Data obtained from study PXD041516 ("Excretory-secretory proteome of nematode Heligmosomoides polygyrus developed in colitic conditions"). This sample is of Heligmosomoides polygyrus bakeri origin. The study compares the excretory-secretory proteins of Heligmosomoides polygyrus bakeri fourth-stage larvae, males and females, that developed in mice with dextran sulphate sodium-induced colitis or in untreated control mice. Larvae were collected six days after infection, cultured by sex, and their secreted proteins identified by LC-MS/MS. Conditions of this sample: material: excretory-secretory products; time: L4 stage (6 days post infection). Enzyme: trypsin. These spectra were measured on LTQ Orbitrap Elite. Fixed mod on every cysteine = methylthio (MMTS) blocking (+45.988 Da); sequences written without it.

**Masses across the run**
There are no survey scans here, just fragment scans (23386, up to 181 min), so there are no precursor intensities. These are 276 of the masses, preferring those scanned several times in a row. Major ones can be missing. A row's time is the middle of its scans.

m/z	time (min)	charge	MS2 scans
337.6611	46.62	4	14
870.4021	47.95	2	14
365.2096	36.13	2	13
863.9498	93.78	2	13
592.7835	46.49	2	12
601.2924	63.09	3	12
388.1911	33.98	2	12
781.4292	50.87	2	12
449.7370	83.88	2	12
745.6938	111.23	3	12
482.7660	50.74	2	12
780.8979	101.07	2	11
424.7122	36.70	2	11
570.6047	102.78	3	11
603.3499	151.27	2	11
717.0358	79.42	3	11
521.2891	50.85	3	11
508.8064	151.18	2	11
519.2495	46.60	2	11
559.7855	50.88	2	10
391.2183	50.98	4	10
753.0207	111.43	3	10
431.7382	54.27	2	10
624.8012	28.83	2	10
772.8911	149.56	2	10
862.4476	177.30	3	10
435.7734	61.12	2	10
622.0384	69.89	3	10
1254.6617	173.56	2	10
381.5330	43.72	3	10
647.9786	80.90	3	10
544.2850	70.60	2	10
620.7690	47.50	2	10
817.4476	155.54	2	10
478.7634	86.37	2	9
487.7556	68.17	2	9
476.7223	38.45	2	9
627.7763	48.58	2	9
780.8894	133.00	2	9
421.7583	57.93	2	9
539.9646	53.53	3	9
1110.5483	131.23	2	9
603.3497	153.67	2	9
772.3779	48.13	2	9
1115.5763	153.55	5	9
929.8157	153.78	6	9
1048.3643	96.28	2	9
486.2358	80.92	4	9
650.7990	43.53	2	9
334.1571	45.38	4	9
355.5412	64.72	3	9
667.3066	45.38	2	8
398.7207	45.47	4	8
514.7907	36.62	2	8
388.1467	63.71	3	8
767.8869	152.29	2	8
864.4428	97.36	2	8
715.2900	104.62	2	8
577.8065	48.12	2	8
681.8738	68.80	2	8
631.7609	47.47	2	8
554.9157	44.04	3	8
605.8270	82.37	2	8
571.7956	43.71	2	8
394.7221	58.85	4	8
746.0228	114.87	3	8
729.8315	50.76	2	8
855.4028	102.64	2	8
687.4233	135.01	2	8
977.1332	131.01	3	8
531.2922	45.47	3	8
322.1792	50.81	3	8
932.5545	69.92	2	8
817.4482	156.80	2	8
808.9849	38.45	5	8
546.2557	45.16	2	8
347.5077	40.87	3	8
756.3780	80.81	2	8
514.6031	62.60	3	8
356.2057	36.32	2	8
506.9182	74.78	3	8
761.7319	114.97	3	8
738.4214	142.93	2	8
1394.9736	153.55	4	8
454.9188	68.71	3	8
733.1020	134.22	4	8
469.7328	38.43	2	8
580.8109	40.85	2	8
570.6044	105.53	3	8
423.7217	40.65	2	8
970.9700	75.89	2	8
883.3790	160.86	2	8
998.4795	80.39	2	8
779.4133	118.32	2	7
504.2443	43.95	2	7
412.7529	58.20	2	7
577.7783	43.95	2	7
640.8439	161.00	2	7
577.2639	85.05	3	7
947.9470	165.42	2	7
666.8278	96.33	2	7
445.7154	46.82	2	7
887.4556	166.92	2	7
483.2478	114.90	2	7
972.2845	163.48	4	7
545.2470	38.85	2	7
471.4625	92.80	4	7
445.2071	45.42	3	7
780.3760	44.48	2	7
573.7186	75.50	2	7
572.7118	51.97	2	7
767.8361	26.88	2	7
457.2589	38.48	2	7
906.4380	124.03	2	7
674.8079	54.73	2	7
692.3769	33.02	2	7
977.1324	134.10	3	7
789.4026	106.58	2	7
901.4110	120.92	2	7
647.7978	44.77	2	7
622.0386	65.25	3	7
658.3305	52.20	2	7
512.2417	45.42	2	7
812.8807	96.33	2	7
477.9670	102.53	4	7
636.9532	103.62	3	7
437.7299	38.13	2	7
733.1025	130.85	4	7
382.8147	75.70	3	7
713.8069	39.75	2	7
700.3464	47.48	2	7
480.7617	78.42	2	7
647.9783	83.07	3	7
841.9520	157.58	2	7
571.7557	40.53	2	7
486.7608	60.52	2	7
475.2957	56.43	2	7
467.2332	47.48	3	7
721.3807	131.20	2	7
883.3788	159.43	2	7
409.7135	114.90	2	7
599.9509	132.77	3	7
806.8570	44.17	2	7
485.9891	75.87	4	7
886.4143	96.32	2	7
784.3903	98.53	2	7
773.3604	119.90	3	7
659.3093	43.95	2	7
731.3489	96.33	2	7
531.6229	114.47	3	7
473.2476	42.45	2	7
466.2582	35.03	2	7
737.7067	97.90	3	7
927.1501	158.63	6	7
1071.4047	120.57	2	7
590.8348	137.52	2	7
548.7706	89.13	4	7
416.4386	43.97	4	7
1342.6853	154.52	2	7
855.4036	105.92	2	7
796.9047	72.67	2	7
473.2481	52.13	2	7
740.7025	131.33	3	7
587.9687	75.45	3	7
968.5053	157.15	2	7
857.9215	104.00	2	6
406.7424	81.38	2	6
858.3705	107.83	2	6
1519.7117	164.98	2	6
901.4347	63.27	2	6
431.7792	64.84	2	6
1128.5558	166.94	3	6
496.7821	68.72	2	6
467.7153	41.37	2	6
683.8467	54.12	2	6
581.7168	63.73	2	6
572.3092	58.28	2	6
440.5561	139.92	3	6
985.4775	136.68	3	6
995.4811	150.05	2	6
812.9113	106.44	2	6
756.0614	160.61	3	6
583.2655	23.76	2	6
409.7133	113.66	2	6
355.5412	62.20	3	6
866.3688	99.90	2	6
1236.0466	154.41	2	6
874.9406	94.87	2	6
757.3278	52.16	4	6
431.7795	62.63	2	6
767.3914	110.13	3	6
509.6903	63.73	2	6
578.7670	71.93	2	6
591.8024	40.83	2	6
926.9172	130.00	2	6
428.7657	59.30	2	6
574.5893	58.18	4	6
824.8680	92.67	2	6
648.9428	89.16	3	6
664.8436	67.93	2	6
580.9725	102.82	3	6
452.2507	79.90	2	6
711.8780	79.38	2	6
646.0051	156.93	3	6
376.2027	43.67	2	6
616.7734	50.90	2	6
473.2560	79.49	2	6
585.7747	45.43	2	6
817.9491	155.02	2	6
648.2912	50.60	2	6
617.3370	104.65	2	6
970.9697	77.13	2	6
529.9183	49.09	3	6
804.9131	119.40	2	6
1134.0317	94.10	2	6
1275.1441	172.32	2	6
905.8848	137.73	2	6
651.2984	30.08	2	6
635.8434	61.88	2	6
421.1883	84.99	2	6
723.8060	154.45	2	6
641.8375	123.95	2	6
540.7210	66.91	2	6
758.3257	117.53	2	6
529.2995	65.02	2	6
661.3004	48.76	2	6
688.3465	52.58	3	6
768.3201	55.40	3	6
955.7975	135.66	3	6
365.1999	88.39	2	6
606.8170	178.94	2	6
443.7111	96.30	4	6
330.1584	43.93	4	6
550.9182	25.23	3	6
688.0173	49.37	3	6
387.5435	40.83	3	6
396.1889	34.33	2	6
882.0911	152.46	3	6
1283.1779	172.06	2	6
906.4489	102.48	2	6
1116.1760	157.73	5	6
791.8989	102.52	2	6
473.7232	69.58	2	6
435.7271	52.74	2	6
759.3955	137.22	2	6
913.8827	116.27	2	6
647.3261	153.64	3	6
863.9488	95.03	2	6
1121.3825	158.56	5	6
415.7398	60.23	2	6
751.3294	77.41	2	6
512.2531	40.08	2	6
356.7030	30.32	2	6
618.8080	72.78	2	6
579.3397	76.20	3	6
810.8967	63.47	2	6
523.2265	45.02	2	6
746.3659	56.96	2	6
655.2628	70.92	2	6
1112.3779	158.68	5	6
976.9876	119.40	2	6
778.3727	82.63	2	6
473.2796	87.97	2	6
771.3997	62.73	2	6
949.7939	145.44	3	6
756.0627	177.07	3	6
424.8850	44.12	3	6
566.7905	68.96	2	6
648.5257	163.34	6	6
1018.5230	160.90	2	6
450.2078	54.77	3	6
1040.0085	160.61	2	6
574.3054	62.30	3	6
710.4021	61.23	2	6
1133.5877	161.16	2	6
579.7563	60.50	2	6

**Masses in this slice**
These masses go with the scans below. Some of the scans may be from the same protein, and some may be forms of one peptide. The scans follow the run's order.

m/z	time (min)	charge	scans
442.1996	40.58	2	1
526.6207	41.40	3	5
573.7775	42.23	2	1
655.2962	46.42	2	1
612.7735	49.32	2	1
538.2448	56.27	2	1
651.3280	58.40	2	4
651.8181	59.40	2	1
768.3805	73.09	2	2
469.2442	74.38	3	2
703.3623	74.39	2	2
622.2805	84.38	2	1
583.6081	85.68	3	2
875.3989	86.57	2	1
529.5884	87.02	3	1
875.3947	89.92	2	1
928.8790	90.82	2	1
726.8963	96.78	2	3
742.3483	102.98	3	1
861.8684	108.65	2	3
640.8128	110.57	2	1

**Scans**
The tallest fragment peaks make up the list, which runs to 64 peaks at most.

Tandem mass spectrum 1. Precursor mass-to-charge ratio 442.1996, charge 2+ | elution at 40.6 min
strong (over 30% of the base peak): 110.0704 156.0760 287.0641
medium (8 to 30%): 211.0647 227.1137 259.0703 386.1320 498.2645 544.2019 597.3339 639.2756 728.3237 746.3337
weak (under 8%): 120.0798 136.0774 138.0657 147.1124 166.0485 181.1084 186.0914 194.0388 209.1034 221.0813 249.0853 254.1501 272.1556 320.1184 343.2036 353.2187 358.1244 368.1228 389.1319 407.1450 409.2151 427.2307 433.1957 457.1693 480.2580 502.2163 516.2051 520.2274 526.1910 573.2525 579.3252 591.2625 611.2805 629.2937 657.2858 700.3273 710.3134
Peptide: HCVASLAH [firm]
Ions assigned:
mz,ion
110.07,imm(H)
138.07,y1-H2O
156.08,y1
209.10,y2-H2O
227.11,y2
259.07,a2
287.06,b2
368.12,b3-H2O
386.13,b3
407.15,int CVAS
427.23,y4
433.20,prec-H2O++
457.17,b4
480.26,y5-H2O
498.26,y5
516.21,a5
526.19,b5-H2O
544.20,b5
579.33,y6-H2O
597.33,y6
629.29,a6
639.28,b6-H2O
657.29,b6
700.33,a7
710.31,b7-H2O
728.32,b7
746.33,y7

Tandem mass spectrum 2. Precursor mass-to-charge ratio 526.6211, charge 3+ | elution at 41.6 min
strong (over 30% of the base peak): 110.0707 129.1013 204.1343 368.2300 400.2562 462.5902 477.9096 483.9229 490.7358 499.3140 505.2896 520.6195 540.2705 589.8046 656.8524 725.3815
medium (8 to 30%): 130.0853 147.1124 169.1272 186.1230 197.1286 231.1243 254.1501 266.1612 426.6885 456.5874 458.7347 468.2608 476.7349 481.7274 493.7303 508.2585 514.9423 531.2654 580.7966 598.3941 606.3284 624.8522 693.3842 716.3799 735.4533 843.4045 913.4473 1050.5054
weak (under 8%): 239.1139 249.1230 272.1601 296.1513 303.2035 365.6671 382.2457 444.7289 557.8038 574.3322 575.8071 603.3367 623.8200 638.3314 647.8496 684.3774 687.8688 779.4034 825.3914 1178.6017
Peptide: no peptide assigned

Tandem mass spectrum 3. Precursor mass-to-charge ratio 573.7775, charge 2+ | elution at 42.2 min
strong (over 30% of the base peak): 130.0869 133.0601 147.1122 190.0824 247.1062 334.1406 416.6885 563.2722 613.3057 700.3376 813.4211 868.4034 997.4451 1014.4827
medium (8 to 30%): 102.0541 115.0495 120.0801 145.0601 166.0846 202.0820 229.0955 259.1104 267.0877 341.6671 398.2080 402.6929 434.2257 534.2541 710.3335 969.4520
Peptide: RGNDGISISGGGG [firm]
Ions assigned:
mz,ion
115.05,y2-H2O
133.06,y2
145.06,int SG
190.08,y3
202.08,int SGG
229.10,y4-H2O
247.11,y4
334.14,y5
341.67,b7-H2O++
398.21,b8-H2O++
534.25,y7
613.31,b6
700.34,b7
813.42,b8
1014.48,b11

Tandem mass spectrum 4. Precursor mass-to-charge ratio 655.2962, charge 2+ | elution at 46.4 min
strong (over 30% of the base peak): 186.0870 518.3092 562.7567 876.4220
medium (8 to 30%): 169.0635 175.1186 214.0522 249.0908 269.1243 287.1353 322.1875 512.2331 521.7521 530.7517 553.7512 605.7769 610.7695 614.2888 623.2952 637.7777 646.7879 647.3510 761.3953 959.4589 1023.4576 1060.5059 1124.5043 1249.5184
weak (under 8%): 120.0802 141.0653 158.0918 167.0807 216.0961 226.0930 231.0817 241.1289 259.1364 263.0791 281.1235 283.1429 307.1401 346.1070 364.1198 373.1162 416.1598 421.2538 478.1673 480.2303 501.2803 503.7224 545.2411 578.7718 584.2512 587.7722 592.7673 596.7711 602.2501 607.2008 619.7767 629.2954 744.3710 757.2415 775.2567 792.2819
Peptide: ANTM(ox)DNEPVFR [firm]
Ions assigned:
mz,ion
120.08,imm(F)
158.09,a2
169.06,b2-NH3
175.12,y1
186.09,b2
216.10,int NT
231.08,int TM(ox)-H2O
249.09,int TM(ox)
269.12,b3-H2O
287.14,b3
322.19,y2
346.11,int TM(ox)D-H2O
364.12,int TM(ox)D
416.16,b4-H2O
421.25,y3
480.23,y8-CH4SO++
501.28,y4-NH3
503.72,y8-NH3++
512.23,y8++
518.31,y4
553.75,y9-H2O++
562.76,y9++
610.77,y10-H2O++
619.78,y10++
623.30,prec-CH4SO++
646.79,prec-NH3++
647.35,y5
744.37,y6-NH3
761.40,y6
775.26,b7-NH3
792.28,b7
876.42,y7
959.46,y8-CH4SO
1023.46,y8
1060.51,y9-CH4SO
1124.50,y9

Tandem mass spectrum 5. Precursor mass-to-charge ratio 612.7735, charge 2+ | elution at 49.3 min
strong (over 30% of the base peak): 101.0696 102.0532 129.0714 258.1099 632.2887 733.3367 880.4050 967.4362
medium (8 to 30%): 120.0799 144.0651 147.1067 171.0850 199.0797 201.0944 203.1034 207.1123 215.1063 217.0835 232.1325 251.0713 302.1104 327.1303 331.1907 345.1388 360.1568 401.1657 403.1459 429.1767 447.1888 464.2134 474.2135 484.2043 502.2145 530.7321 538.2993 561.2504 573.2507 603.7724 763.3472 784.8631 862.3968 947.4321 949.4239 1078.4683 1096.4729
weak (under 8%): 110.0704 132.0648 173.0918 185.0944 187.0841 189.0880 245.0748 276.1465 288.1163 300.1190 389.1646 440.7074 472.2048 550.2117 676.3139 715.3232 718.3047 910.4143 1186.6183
Peptide: GAEGFSADDVQ(deam)K [fair]
Ions assigned:
mz,ion
101.07,a2
120.08,imm(F)
258.11,b3
401.17,int ADDV
603.77,prec-H2O++
676.31,y6
763.35,y7
910.41,y8
949.42,y9-H2O
967.44,y9
1078.47,y10-H2O
1096.47,y10

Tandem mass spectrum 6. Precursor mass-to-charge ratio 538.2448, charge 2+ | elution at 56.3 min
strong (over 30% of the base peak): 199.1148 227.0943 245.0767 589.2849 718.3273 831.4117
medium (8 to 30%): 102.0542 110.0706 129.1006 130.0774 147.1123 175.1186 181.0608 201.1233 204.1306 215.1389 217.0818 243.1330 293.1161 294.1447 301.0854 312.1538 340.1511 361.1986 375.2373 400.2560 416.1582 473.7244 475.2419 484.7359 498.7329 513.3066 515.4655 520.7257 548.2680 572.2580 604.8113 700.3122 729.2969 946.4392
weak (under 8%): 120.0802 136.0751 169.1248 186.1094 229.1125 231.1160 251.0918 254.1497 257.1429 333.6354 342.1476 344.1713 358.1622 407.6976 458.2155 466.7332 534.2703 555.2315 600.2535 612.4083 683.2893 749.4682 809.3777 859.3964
Peptide: EDLENNWR [firm]
Ions assigned:
mz,ion
102.05,a1
175.12,y1
215.14,int LE-CO
217.08,a2
243.13,int LE
245.08,b2
340.15,b3-H2O
344.17,y2-NH3
358.16,b3
361.20,y2
407.70,y6-NH3++
458.22,y3-NH3
473.72,y7++
475.24,y3
572.26,y4-NH3
589.28,y4
700.31,y5-H2O
718.33,y5
831.41,y6
946.44,y7

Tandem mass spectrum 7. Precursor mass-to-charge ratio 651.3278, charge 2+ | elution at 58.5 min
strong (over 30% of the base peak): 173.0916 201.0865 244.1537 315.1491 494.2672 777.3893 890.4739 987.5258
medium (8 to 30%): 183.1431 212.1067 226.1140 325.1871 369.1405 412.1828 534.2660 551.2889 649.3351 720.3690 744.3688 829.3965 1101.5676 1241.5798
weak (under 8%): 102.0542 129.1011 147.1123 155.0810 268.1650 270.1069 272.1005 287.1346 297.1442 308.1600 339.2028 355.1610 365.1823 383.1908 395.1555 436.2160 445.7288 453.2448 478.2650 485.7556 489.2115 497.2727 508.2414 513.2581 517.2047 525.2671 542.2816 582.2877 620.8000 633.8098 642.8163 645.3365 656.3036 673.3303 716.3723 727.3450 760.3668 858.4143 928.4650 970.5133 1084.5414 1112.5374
Peptide: AENPLGANGYAPK [firm]
Ions assigned:
mz,ion
102.05,imm(E)
129.10,y1-H2O
147.11,y1
173.09,a2
201.09,b2
268.17,int PLG
287.13,a3
325.19,int NPL
339.20,int PLGA
395.16,b4-NH3
412.18,b4
453.24,int PLGAN
478.27,y4
485.76,y10-NH3++
494.27,y10++
497.27,a5
508.24,b5-NH3
525.27,b5
551.29,y11++
582.29,b6
642.82,prec-NH3++
649.34,y6
720.37,y7
760.37,y8-NH3
777.39,y8
890.47,y9
987.53,y10
1084.54,y11-NH3
1101.57,y11

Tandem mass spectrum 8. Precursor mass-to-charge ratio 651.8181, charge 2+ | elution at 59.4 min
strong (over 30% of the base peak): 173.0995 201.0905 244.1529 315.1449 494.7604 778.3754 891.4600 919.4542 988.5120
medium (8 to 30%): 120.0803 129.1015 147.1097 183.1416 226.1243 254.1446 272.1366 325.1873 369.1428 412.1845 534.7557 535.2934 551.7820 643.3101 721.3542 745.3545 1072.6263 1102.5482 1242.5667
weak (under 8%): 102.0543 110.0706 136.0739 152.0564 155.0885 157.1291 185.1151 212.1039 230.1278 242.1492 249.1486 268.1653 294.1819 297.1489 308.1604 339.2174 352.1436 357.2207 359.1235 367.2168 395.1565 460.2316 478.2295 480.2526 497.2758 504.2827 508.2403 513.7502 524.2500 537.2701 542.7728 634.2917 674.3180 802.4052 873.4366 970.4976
Compared with scan 7, this peptide measures about 0.98 Da heavier. The peaks in common include scan 7's b2 and b4. Moved by the same mass, divided by the ion's charge: that scan's y7 to 721.35, y8 to 778.38, y9 to 891.46, y10 to 988.51, y10++ to 494.76.
Peptide: AENPLGAN(deam)GYAPK [firm]
Ions assigned:
mz,ion
102.05,imm(E)
129.10,y1-H2O
136.07,imm(Y)
201.09,b2
212.10,int NP
242.15,int LGA
268.17,int PLG
325.19,int NPL
395.16,b4-NH3
412.18,b4
494.76,y10++
508.24,b5-NH3
535.29,y5
551.78,y11++
643.31,prec-NH3++
721.35,y7
778.38,y8
891.46,y9
988.51,y10
1102.55,y11

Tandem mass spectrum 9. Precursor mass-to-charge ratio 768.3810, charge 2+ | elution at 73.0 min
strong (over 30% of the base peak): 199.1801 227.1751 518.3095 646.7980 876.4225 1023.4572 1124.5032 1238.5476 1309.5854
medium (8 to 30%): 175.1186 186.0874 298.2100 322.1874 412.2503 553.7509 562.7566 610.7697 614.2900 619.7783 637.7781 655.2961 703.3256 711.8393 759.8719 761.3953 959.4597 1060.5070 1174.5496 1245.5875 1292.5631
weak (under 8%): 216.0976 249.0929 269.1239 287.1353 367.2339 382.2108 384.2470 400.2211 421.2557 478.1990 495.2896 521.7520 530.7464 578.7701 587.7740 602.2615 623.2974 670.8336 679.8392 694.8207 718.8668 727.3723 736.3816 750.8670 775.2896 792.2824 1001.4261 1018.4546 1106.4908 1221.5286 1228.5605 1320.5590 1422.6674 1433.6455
Compared with scan 4, the neutral mass is about 226.17 Da heavier. Shared peaks include that scan's y3, y4, y6, y7, y8, y9, y9++ and y10++. Shifted by that mass: scan 4's b7 to 1018.45 (b9 here).
Peptide: ILANTM(ox)DNEPVFR [firm]
Ions assigned:
mz,ion
175.12,y1
186.09,int AN
199.18,a2
216.10,int NT
227.18,b2
249.09,int TM(ox)
269.12,int ANT-H2O
287.14,int ANT
298.21,b3
322.19,y2
400.22,int LANT
421.26,y3
495.29,b5-H2O
518.31,y4
553.75,y9-H2O++
562.76,y9++
587.77,y10-CH4SO++
610.77,y10-H2O++
619.78,y10++
623.30,y11-CH4SO++
655.30,y11++
679.84,y12-CH4SO++
703.33,y12-NH3++
711.84,y12++
736.38,prec-CH4SO++
759.87,prec-NH3++
761.40,y6
876.42,y7
959.46,y8-CH4SO
1001.43,b9-NH3
1018.45,b9
1023.46,y8
1060.51,y9-CH4SO
1106.49,y9-H2O
1124.50,y9
1174.55,y10-CH4SO
1221.53,y10-NH3
1238.55,y10
1245.59,y11-CH4SO
1292.56,y11-NH3
1309.59,y11
1422.67,y12

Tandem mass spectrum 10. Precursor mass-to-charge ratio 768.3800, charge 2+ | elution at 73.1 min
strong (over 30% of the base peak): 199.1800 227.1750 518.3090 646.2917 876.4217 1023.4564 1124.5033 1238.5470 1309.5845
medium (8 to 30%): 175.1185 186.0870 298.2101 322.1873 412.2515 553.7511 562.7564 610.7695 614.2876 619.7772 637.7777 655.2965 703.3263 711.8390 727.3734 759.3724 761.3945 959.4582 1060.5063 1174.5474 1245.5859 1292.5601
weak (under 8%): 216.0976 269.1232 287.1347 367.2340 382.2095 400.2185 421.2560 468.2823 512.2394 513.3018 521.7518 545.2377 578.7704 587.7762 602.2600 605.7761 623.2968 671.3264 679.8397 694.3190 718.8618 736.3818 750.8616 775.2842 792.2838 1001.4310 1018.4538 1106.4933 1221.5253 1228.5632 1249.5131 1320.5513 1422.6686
The same precursor as scan 9 and at about the same time. Recurring here: that scan's y9, y9++, y10, y10++, y11, y11++, y12 and y12++.
Peptide: ILANTM(ox)DNEPVFR [firm]
Ions assigned:
mz,ion
175.12,y1
186.09,int AN
199.18,a2
216.10,int NT
227.18,b2
269.12,int ANT-H2O
287.13,int ANT
298.21,b3
322.19,y2
400.22,int LANT
412.25,b4
421.26,y3
513.30,b5
518.31,y4
553.75,y9-H2O++
562.76,y9++
587.78,y10-CH4SO++
610.77,y10-H2O++
619.78,y10++
623.30,y11-CH4SO++
646.29,y11-H2O++
655.30,y11++
679.84,y12-CH4SO++
703.33,y12-NH3++
711.84,y12++
736.38,prec-CH4SO++
759.37,prec-H2O++
761.39,y6
876.42,y7
959.46,y8-CH4SO
1001.43,b9-NH3
1018.45,b9
1023.46,y8
1060.51,y9-CH4SO
1106.49,y9-H2O
1124.50,y9
1174.55,y10-CH4SO
1221.53,y10-NH3
1238.55,y10
1245.59,y11-CH4SO
1292.56,y11-NH3
1309.58,y11
1422.67,y12

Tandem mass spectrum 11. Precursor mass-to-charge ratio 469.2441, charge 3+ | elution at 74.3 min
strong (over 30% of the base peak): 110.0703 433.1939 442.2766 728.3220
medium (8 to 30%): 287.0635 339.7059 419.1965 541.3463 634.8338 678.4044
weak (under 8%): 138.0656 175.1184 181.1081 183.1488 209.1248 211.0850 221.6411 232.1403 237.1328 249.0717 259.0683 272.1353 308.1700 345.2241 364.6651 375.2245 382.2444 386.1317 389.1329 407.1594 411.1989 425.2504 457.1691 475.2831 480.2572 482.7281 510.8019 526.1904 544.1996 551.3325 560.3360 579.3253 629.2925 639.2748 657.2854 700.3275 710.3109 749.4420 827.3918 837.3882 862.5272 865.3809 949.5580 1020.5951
Against scan 1, this peptide measures about 522.33 Da heavier. Shared peaks include scan 1's b2, b3, b4, b5, b6 and b7. Shifted by that mass: that scan's y1 to 678.40 (y6 here), y2 to 749.44 (y7 here), y4 to 949.56 (y9 here), y5 to 1020.60 (y10 here).
Peptide: HCVASLAHVPLGR [firm]
Ions assigned:
mz,ion
110.07,imm(H)
175.12,y1
221.64,y4++
232.14,y2
237.13,int HV
249.07,int CV
259.07,a2
287.06,b2
308.17,int AHV
339.71,y6++
345.22,y3
364.67,b7++
375.22,y7++
386.13,b3
425.25,y4-NH3
433.19,b8++
442.28,y4
457.17,b4
475.28,y9++
482.73,b9++
510.80,y10++
526.19,b5-H2O
541.35,y5
544.20,b5
551.33,y11-H2O++
560.34,y11++
629.29,a6
634.83,y12++
639.27,b6-H2O
657.29,b6
678.40,y6
700.33,a7
710.31,b7-H2O
728.32,b7
749.44,y7
837.39,a8
862.53,y8
865.38,b8
949.56,y9
1020.60,y10

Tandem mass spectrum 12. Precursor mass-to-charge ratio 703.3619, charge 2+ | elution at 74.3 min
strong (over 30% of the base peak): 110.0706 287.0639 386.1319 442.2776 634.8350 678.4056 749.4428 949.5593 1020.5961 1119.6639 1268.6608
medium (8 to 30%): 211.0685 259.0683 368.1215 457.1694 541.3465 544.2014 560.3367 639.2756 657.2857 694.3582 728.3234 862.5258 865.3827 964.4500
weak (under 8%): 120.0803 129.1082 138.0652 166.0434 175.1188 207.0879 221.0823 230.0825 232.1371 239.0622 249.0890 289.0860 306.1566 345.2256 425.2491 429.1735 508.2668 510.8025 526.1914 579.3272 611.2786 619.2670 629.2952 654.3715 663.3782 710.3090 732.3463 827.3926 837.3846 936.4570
Same neutral mass as scan 11, at another charge and at about the same time. Recurring here: scan 11's y6, y7, y8, y9, y10, y10++, y11++ and y12++.
Peptide: HCVASLAHVPLGR [firm]
Ions assigned:
mz,ion
110.07,imm(H)
175.12,y1
259.07,a2
287.06,b2
345.23,y3
368.12,b3-H2O
386.13,b3
425.25,y4-NH3
429.17,a4
442.28,y4
457.17,b4
510.80,y10++
526.19,b5-H2O
541.35,y5
544.20,b5
560.34,y11++
629.30,a6
634.84,y12++
639.28,b6-H2O
657.29,b6
678.41,y6
694.36,prec-H2O++
710.31,b7-H2O
728.32,b7
749.44,y7
837.38,a8
862.53,y8
865.38,b8
936.46,a9
949.56,y9
964.45,b9
1020.60,y10
1119.66,y11
1268.66,y12

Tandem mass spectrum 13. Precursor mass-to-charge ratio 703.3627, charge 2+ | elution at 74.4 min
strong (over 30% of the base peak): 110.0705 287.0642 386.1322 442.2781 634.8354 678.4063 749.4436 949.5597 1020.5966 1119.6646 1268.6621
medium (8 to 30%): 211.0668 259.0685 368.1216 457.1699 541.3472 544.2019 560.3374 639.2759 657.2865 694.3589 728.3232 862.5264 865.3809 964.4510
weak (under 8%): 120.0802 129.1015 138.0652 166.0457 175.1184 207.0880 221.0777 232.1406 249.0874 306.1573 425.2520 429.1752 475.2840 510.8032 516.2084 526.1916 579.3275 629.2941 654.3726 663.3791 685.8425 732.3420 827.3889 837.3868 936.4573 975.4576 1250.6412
Same neutral mass as scan 11, in a different charge state and at about the same time. Recurring here: that scan's y7, y8, y9, y9++, y10, y10++, y11++ and y12++.
Peptide: HCVASLAHVPLGR [firm]
Ions assigned:
mz,ion
110.07,imm(H)
175.12,y1
232.14,y2
259.07,a2
287.06,b2
368.12,b3-H2O
386.13,b3
425.25,y4-NH3
429.18,a4
442.28,y4
457.17,b4
475.28,y9++
510.80,y10++
516.21,a5
526.19,b5-H2O
541.35,y5
544.20,b5
560.34,y11++
629.29,a6
634.84,y12++
639.28,b6-H2O
657.29,b6
678.41,y6
694.36,prec-H2O++
728.32,b7
749.44,y7
837.39,a8
862.53,y8
865.38,b8
936.46,a9
949.56,y9
964.45,b9
1020.60,y10
1119.66,y11
1250.64,y12-H2O
1268.66,y12

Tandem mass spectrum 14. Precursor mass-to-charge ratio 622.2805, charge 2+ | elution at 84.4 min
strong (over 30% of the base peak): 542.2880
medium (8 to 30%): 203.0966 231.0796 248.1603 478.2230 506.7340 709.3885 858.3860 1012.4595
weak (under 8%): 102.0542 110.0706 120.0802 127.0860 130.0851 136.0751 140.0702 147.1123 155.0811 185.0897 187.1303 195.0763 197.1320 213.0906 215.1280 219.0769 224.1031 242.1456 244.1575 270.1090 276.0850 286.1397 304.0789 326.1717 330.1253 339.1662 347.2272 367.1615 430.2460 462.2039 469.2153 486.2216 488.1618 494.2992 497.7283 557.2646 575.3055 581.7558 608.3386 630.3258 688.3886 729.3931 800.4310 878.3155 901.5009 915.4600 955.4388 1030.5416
Peptide: ETGPCTNFVTK via the M+1 peak [firm]
Ions assigned:
mz,ion
102.05,a1
120.08,imm(F)
130.09,y1-NH3
147.11,y1
248.16,y2
270.11,b3-H2O
304.08,int GPC
347.23,y3
367.16,b4-H2O
469.22,y8-H2O++
478.22,y8++
494.30,y4
497.73,y9-H2O++
506.73,y9++
608.34,y5
709.39,y6
858.39,y7
878.32,b8-H2O
955.44,y8
1012.46,y9

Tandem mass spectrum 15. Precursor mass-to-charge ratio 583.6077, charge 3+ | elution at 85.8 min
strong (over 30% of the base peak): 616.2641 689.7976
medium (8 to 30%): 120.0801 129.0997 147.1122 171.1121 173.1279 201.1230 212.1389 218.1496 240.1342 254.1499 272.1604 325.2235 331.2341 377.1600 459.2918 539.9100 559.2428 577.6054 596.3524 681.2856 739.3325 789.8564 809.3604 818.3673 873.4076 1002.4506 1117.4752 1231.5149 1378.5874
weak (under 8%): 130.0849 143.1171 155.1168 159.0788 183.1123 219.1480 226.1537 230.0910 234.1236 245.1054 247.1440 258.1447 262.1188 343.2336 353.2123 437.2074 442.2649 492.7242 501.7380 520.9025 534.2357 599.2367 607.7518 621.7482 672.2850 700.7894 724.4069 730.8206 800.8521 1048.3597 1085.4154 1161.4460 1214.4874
Peptide: LGTVFNDECQHQLAK [firm]
Ions assigned:
mz,ion
120.08,imm(F)
130.08,y1-NH3
143.12,a2
147.11,y1
171.11,b2
201.12,y2-NH3
218.15,y2
219.15,int VF-CO
234.12,int FN-CO
240.13,int GTV-H2O
247.14,int VF
254.15,b3-H2O
258.14,int GTV
262.12,int FN
272.16,b3
331.23,y3
437.21,y7++
442.26,y4-NH3
459.29,y4
492.72,y8-H2O++
559.24,y9++
577.61,prec-H2O+++
596.35,y5
607.75,y10-NH3++
616.26,y10++
681.29,y11-NH3++
689.80,y11++
700.79,b12-H2O++
724.41,y6
730.82,y12-NH3++
739.33,y12++
789.86,y13++
809.36,y14-H2O++
818.37,y14++
873.41,y7
1002.45,y8
1117.48,y9
1214.49,y10-NH3
1231.51,y10
1378.59,y11

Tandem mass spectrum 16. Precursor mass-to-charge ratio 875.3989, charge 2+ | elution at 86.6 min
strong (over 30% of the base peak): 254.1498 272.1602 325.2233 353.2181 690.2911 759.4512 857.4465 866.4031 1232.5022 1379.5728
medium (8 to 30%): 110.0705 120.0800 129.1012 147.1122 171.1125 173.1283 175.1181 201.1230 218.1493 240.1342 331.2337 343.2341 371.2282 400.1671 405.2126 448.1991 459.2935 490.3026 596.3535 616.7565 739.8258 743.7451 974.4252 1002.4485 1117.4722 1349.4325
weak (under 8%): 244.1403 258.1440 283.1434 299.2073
Compared with scan 15, this peptide measures about 0.98 Da heavier. The peaks in common include that scan's b3, y1, y2, y3, y4, y5, y8 and y9. Shifted by that mass, divided by the ion's charge: scan 15's y10 to 1232.50, y10++ to 616.76, y11 to 1379.57, y11++ to 690.29, y12++ to 739.83.
Peptide: LGTVFN(deam)DECQHQLAK [firm]
Ions assigned:
mz,ion
110.07,imm(H)
120.08,imm(F)
129.10,y1-H2O
147.11,y1
171.11,b2
201.12,y2-NH3
218.15,y2
240.13,int GTV-H2O
254.15,b3-H2O
258.14,int GTV
272.16,b3
331.23,y3
343.23,a4
353.22,b4-H2O
371.23,b4
405.21,int GTVF
459.29,y4
596.35,y5
616.76,y10++
690.29,y11++
739.83,y12++
866.40,prec-H2O++
1002.45,y8
1117.47,y9
1232.50,y10
1379.57,y11

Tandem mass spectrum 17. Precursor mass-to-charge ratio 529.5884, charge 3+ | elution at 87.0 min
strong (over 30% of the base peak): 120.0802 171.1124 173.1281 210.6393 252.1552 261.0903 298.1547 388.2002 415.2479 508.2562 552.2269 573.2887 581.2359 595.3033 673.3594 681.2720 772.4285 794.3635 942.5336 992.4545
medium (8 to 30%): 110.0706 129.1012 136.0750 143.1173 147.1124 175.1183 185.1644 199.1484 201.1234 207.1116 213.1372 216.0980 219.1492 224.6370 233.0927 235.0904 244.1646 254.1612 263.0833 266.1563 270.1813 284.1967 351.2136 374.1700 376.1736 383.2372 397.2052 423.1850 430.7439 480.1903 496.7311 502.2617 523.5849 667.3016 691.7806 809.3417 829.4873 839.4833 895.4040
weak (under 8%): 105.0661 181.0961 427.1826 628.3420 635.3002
Peptide: PRPPM(ox)PTIEEVCR [good]; else PRPP(ox)MPTIEEVCR [speculative]
The fragments leave the site open.
Ions assigned (first sequence):
mz,ion
175.12,y1
224.64,b4++
254.16,b2
298.15,b5++
351.21,b3
388.20,b7-H2O++
397.21,b7++
423.19,y3
496.73,y8++
508.26,prec-CH4SO+++
523.58,prec-H2O+++
552.23,y4
595.30,b5
635.30,y11-CH4SO++
667.30,y11++
681.27,y5
895.40,y7
992.45,y8

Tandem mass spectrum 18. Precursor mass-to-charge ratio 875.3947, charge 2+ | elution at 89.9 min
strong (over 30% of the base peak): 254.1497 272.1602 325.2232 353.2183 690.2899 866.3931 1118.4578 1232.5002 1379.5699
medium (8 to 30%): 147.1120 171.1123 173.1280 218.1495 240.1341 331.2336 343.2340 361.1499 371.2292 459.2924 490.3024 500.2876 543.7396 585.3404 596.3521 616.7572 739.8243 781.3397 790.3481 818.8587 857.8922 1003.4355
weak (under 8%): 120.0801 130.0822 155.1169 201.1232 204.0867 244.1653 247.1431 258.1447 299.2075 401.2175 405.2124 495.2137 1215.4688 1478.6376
The same precursor as scan 16, but 3 min later. A modification may sit on another residue here, which would move the fragments between the two sites. The peaks in common include scan 16's y3, y4, y5, y10, y10++, y11, y11++ and y12++.
Peptide: LGTVFNDECQ(deam)HQLAK [good]
Ions assigned:
mz,ion
120.08,imm(F)
147.11,y1
171.11,b2
201.12,y2-NH3
218.15,y2
240.13,int GTV-H2O
244.17,a3
247.14,int VF
254.15,b3-H2O
258.14,int GTV
272.16,b3
331.23,y3
343.23,a4
353.22,b4-H2O
371.23,b4
405.21,int GTVF
459.29,y4
500.29,b5-H2O
596.35,y5
616.76,y10++
690.29,y11++
739.82,y12++
781.34,y13-H2O++
790.35,y13++
818.86,y14++
866.39,prec-H2O++
1003.44,y8
1118.46,y9
1215.47,y10-NH3
1232.50,y10
1379.57,y11
1478.64,y12

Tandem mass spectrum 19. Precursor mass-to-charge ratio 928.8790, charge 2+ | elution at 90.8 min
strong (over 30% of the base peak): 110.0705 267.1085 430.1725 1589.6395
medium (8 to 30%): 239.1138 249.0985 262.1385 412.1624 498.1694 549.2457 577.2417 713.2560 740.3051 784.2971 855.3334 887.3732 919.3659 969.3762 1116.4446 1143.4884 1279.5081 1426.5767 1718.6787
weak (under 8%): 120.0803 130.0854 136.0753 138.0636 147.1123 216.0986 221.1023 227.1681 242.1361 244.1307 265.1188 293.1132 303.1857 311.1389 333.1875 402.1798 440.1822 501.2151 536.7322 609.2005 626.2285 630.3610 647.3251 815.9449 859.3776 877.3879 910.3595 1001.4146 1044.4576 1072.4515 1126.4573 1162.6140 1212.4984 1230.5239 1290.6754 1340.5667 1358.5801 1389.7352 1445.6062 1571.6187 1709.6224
Peptide: HEYFYFNAASQSCDK via the M+1 peak [firm]
Ions assigned:
mz,ion
110.07,imm(H)
120.08,imm(F)
130.09,y1-NH3
136.08,imm(Y)
147.11,y1
216.10,int SQ
239.11,a2
244.13,y2-H2O
249.10,b2-H2O
262.14,y2
265.12,int EY-CO
267.11,b2
293.11,int EY
311.14,int YF
402.18,a3
412.16,b3-H2O
430.17,b3
440.18,int EYF
498.17,y4
501.22,b7++
536.73,b8++
549.25,a4
577.24,b4
609.20,y5-NH3
626.23,y5
713.26,y6
740.31,b5
784.30,y7
855.33,y8
859.38,a6
887.37,b6
919.37,prec-H2O++
969.38,y9
1001.41,b7
1044.46,a8
1072.45,b8
1116.44,y10
1126.46,b9-NH3
1143.49,b9
1230.52,b10
1279.51,y11
1340.57,b11-H2O
1358.58,b11
1426.58,y12
1445.61,b12
1571.62,y13-H2O
1589.64,y13
1709.62,b14
1718.68,y14

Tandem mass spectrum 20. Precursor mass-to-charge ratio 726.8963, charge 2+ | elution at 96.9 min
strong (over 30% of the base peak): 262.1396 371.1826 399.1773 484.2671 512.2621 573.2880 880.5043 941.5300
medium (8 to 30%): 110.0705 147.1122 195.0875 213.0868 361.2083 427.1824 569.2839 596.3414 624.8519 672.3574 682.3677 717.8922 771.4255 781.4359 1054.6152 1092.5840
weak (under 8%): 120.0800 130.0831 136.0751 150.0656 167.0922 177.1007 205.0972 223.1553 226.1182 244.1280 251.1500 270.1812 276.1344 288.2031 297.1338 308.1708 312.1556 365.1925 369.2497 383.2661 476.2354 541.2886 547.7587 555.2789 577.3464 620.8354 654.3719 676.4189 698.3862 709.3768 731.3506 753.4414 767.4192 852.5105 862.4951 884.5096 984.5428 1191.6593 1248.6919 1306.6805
Peptide: GFGHIGIVVPDVDK [firm]
Ions assigned:
mz,ion
110.07,imm(H)
120.08,imm(F)
147.11,y1
167.09,int GH-CO
177.10,a2
195.09,int GH
205.10,b2
213.09,int PD
223.16,int HI-CO
244.13,y2-H2O
251.15,int HI
262.14,y2
270.18,int GIV
308.17,int GHI
312.16,int VPD
361.21,y3
365.19,int GHIG
369.25,int GIVV
371.18,a4
383.27,int IGIV
399.18,b4
427.18,int PDVD
476.24,y4
484.27,a5
512.26,b5
541.29,a6
555.28,y5-H2O
569.28,b6
573.29,y5
624.85,y12++
654.37,a7
672.36,y6
682.37,b7
698.39,y13++
717.89,prec-H2O++
753.44,a8
771.43,y7
781.44,b8
852.51,a9
862.50,b9-H2O
880.50,b9
884.51,y8
941.53,y9
1054.62,y10
1092.58,b11
1191.66,b12
1248.69,y12
1306.68,b13

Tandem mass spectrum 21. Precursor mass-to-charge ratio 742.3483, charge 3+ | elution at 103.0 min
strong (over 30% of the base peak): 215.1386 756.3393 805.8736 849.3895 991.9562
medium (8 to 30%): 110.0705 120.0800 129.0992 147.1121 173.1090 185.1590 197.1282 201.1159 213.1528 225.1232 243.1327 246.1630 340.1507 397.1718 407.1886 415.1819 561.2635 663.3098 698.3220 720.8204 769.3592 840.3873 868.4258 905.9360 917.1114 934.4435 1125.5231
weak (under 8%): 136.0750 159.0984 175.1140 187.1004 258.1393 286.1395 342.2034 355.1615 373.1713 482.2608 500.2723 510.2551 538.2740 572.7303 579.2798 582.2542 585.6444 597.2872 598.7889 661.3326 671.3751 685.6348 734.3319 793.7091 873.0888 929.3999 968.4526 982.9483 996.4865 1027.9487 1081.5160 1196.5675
Peptide: ELN(deam)GLSVADEAEQVAHGEEAR [firm]
Ions assigned:
mz,ion
110.07,imm(H)
215.14,a2
225.12,b2-H2O
243.13,b2
286.14,int LN(deam)G
340.15,b3-H2O
373.17,int N(deam)GLS
397.17,b4-H2O
415.18,b4
510.26,b5-H2O
561.26,y5
597.29,b6-H2O
598.79,y11++
663.31,y12++
698.32,y6
720.82,y13++
756.34,y14++
769.36,y7
805.87,y15++
840.39,y16-H2O++
849.39,y16++
868.43,y8
905.94,y17++
934.44,y18++
982.95,y19-H2O++
991.96,y19++
996.49,y9
1125.52,y10
1196.57,y11

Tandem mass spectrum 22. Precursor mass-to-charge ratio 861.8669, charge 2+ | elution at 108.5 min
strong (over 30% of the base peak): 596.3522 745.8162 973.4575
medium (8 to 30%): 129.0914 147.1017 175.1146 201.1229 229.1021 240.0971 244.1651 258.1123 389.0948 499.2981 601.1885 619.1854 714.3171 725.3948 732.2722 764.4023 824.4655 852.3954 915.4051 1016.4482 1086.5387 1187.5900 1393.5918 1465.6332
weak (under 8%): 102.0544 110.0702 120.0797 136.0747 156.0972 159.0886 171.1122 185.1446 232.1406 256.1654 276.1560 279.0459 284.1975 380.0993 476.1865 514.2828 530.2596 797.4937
Peptide: EQCETICVEPPGIGR [firm]
Ions assigned:
mz,ion
102.05,a1
171.11,int GI
232.14,y2
240.10,b2-H2O
258.11,b2
279.05,int CE
389.09,b3-H2O
499.30,y5
596.35,y6
619.19,b5-H2O
725.39,y7
732.27,b6-H2O
824.47,y8
973.46,y9
1086.54,y10
1187.59,y11
1465.63,y13

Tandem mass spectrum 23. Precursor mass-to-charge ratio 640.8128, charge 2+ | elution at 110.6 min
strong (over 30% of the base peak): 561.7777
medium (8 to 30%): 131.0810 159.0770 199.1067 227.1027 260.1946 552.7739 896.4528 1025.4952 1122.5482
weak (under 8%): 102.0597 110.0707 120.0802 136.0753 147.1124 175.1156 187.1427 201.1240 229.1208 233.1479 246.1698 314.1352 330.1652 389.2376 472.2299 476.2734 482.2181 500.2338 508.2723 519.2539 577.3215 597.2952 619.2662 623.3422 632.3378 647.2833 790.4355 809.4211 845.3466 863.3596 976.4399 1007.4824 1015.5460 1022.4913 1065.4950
Peptide: SAPESWFSELK [firm]
Ions assigned:
mz,ion
120.08,imm(F)
131.08,a2
147.11,y1
159.08,b2
199.11,int PE-CO
227.10,int PE
260.19,y2
314.14,int PES
330.17,int SEL
389.24,y3
476.27,y4
552.77,y9-H2O++
561.78,y9++
597.30,y10++
623.34,y5
647.28,int PESWF
809.42,y6
896.45,y7
1007.48,y8-H2O
1025.50,y8
1122.55,y9

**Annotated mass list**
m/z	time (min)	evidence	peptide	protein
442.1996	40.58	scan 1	HCVASLAH	GLOBIN domain-containing protein (A0A183GM68)
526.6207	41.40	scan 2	not assigned	-
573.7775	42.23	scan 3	RGNDGISISGGGG	a variant or close relative of Col_cuticle_N domain-containing protein (A0A183FIR9)
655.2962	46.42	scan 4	ANTM(ox)DNEPVFR	GLOBIN domain-containing protein (A0A183GM68)
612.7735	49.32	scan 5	GAEGFSADDVQ(deam)K (uncertain)	GLOBIN domain-containing protein (A0A183GM68), if the peptide is right
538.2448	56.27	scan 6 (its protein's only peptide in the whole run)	EDLENNWR	Kringle domain-containing protein (A0A183FV87) (rests on one peptide)
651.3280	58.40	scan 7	AENPLGANGYAPK	Venom allergen/ancylostoma secreted protein-like 10 (G4XWX9)
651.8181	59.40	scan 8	AENPLGAN(deam)GYAPK	Venom allergen/ancylostoma secreted protein-like 10 (G4XWX9)
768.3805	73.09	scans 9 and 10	ILANTM(ox)DNEPVFR	GLOBIN domain-containing protein (A0A183GM68)
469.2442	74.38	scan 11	HCVASLAHVPLGR	GLOBIN domain-containing protein (A0A183GM68)
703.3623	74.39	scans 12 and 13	HCVASLAHVPLGR	GLOBIN domain-containing protein (A0A183GM68)
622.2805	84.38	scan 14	ETGPCTNFVTK via the M+1 peak	Kunitz/Bovine pancreatic trypsin inhibitor domain protein (A0A3P8C4N6)
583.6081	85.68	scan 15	LGTVFNDECQHQLAK	GLOBIN domain-containing protein (A0A183GM68)
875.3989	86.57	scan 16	LGTVFN(deam)DECQHQLAK	GLOBIN domain-containing protein (A0A183GM68)
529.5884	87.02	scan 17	PRPPM(ox)PTIEEVCR (site uncertain)	Kunitz/Bovine pancreatic trypsin inhibitor domain protein (A0A3P8C4N6)
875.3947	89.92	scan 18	LGTVFNDECQ(deam)HQLAK	GLOBIN domain-containing protein (A0A183GM68)
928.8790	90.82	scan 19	HEYFYFNAASQSCDK via the M+1 peak	Kunitz/Bovine pancreatic trypsin inhibitor domain protein (A0A3P8C4N6)
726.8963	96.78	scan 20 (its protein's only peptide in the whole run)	GFGHIGIVVPDVDK	Aldoketomutase (A0A183GMK1) (rests on one peptide)
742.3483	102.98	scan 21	ELN(deam)GLSVADEAEQVAHGEEAR	Kunitz/Bovine pancreatic trypsin inhibitor domain protein (A0A3P8C4N6)
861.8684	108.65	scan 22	EQCETICVEPPGIGR	Kunitz/Bovine pancreatic trypsin inhibitor domain protein (A0A3P8C4N6)
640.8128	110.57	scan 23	SAPESWFSELK	Venom allergen/ancylostoma secreted protein-like 10 (G4XWX9)

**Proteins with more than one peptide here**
- Scans 1, 4, 9, 10, 11, 12, 13, 15, 16 and 18: 5 peptides of GLOBIN domain-containing protein (HPBE_LOCUS23787, A0A183GM68). These scans cover residues 7-19, 73-85 and 133-147 of its 153 residues. Scan 5 may belong here too.
- Scans 7, 8 and 23: 2 peptides of Venom allergen/ancylostoma secreted protein-like 10 (G4XWX9). These scans cover residues 68-80 and 138-148 of its 257 residues.
- Scans 14, 17, 19, 21 and 22: 5 peptides of Kunitz/Bovine pancreatic trypsin inhibitor domain protein (HPBE_LOCUS19695, A0A3P8C4N6). These scans cover residues 433-447, 537-549, 749-759, 804-818 and 926-946 of its 1117 residues.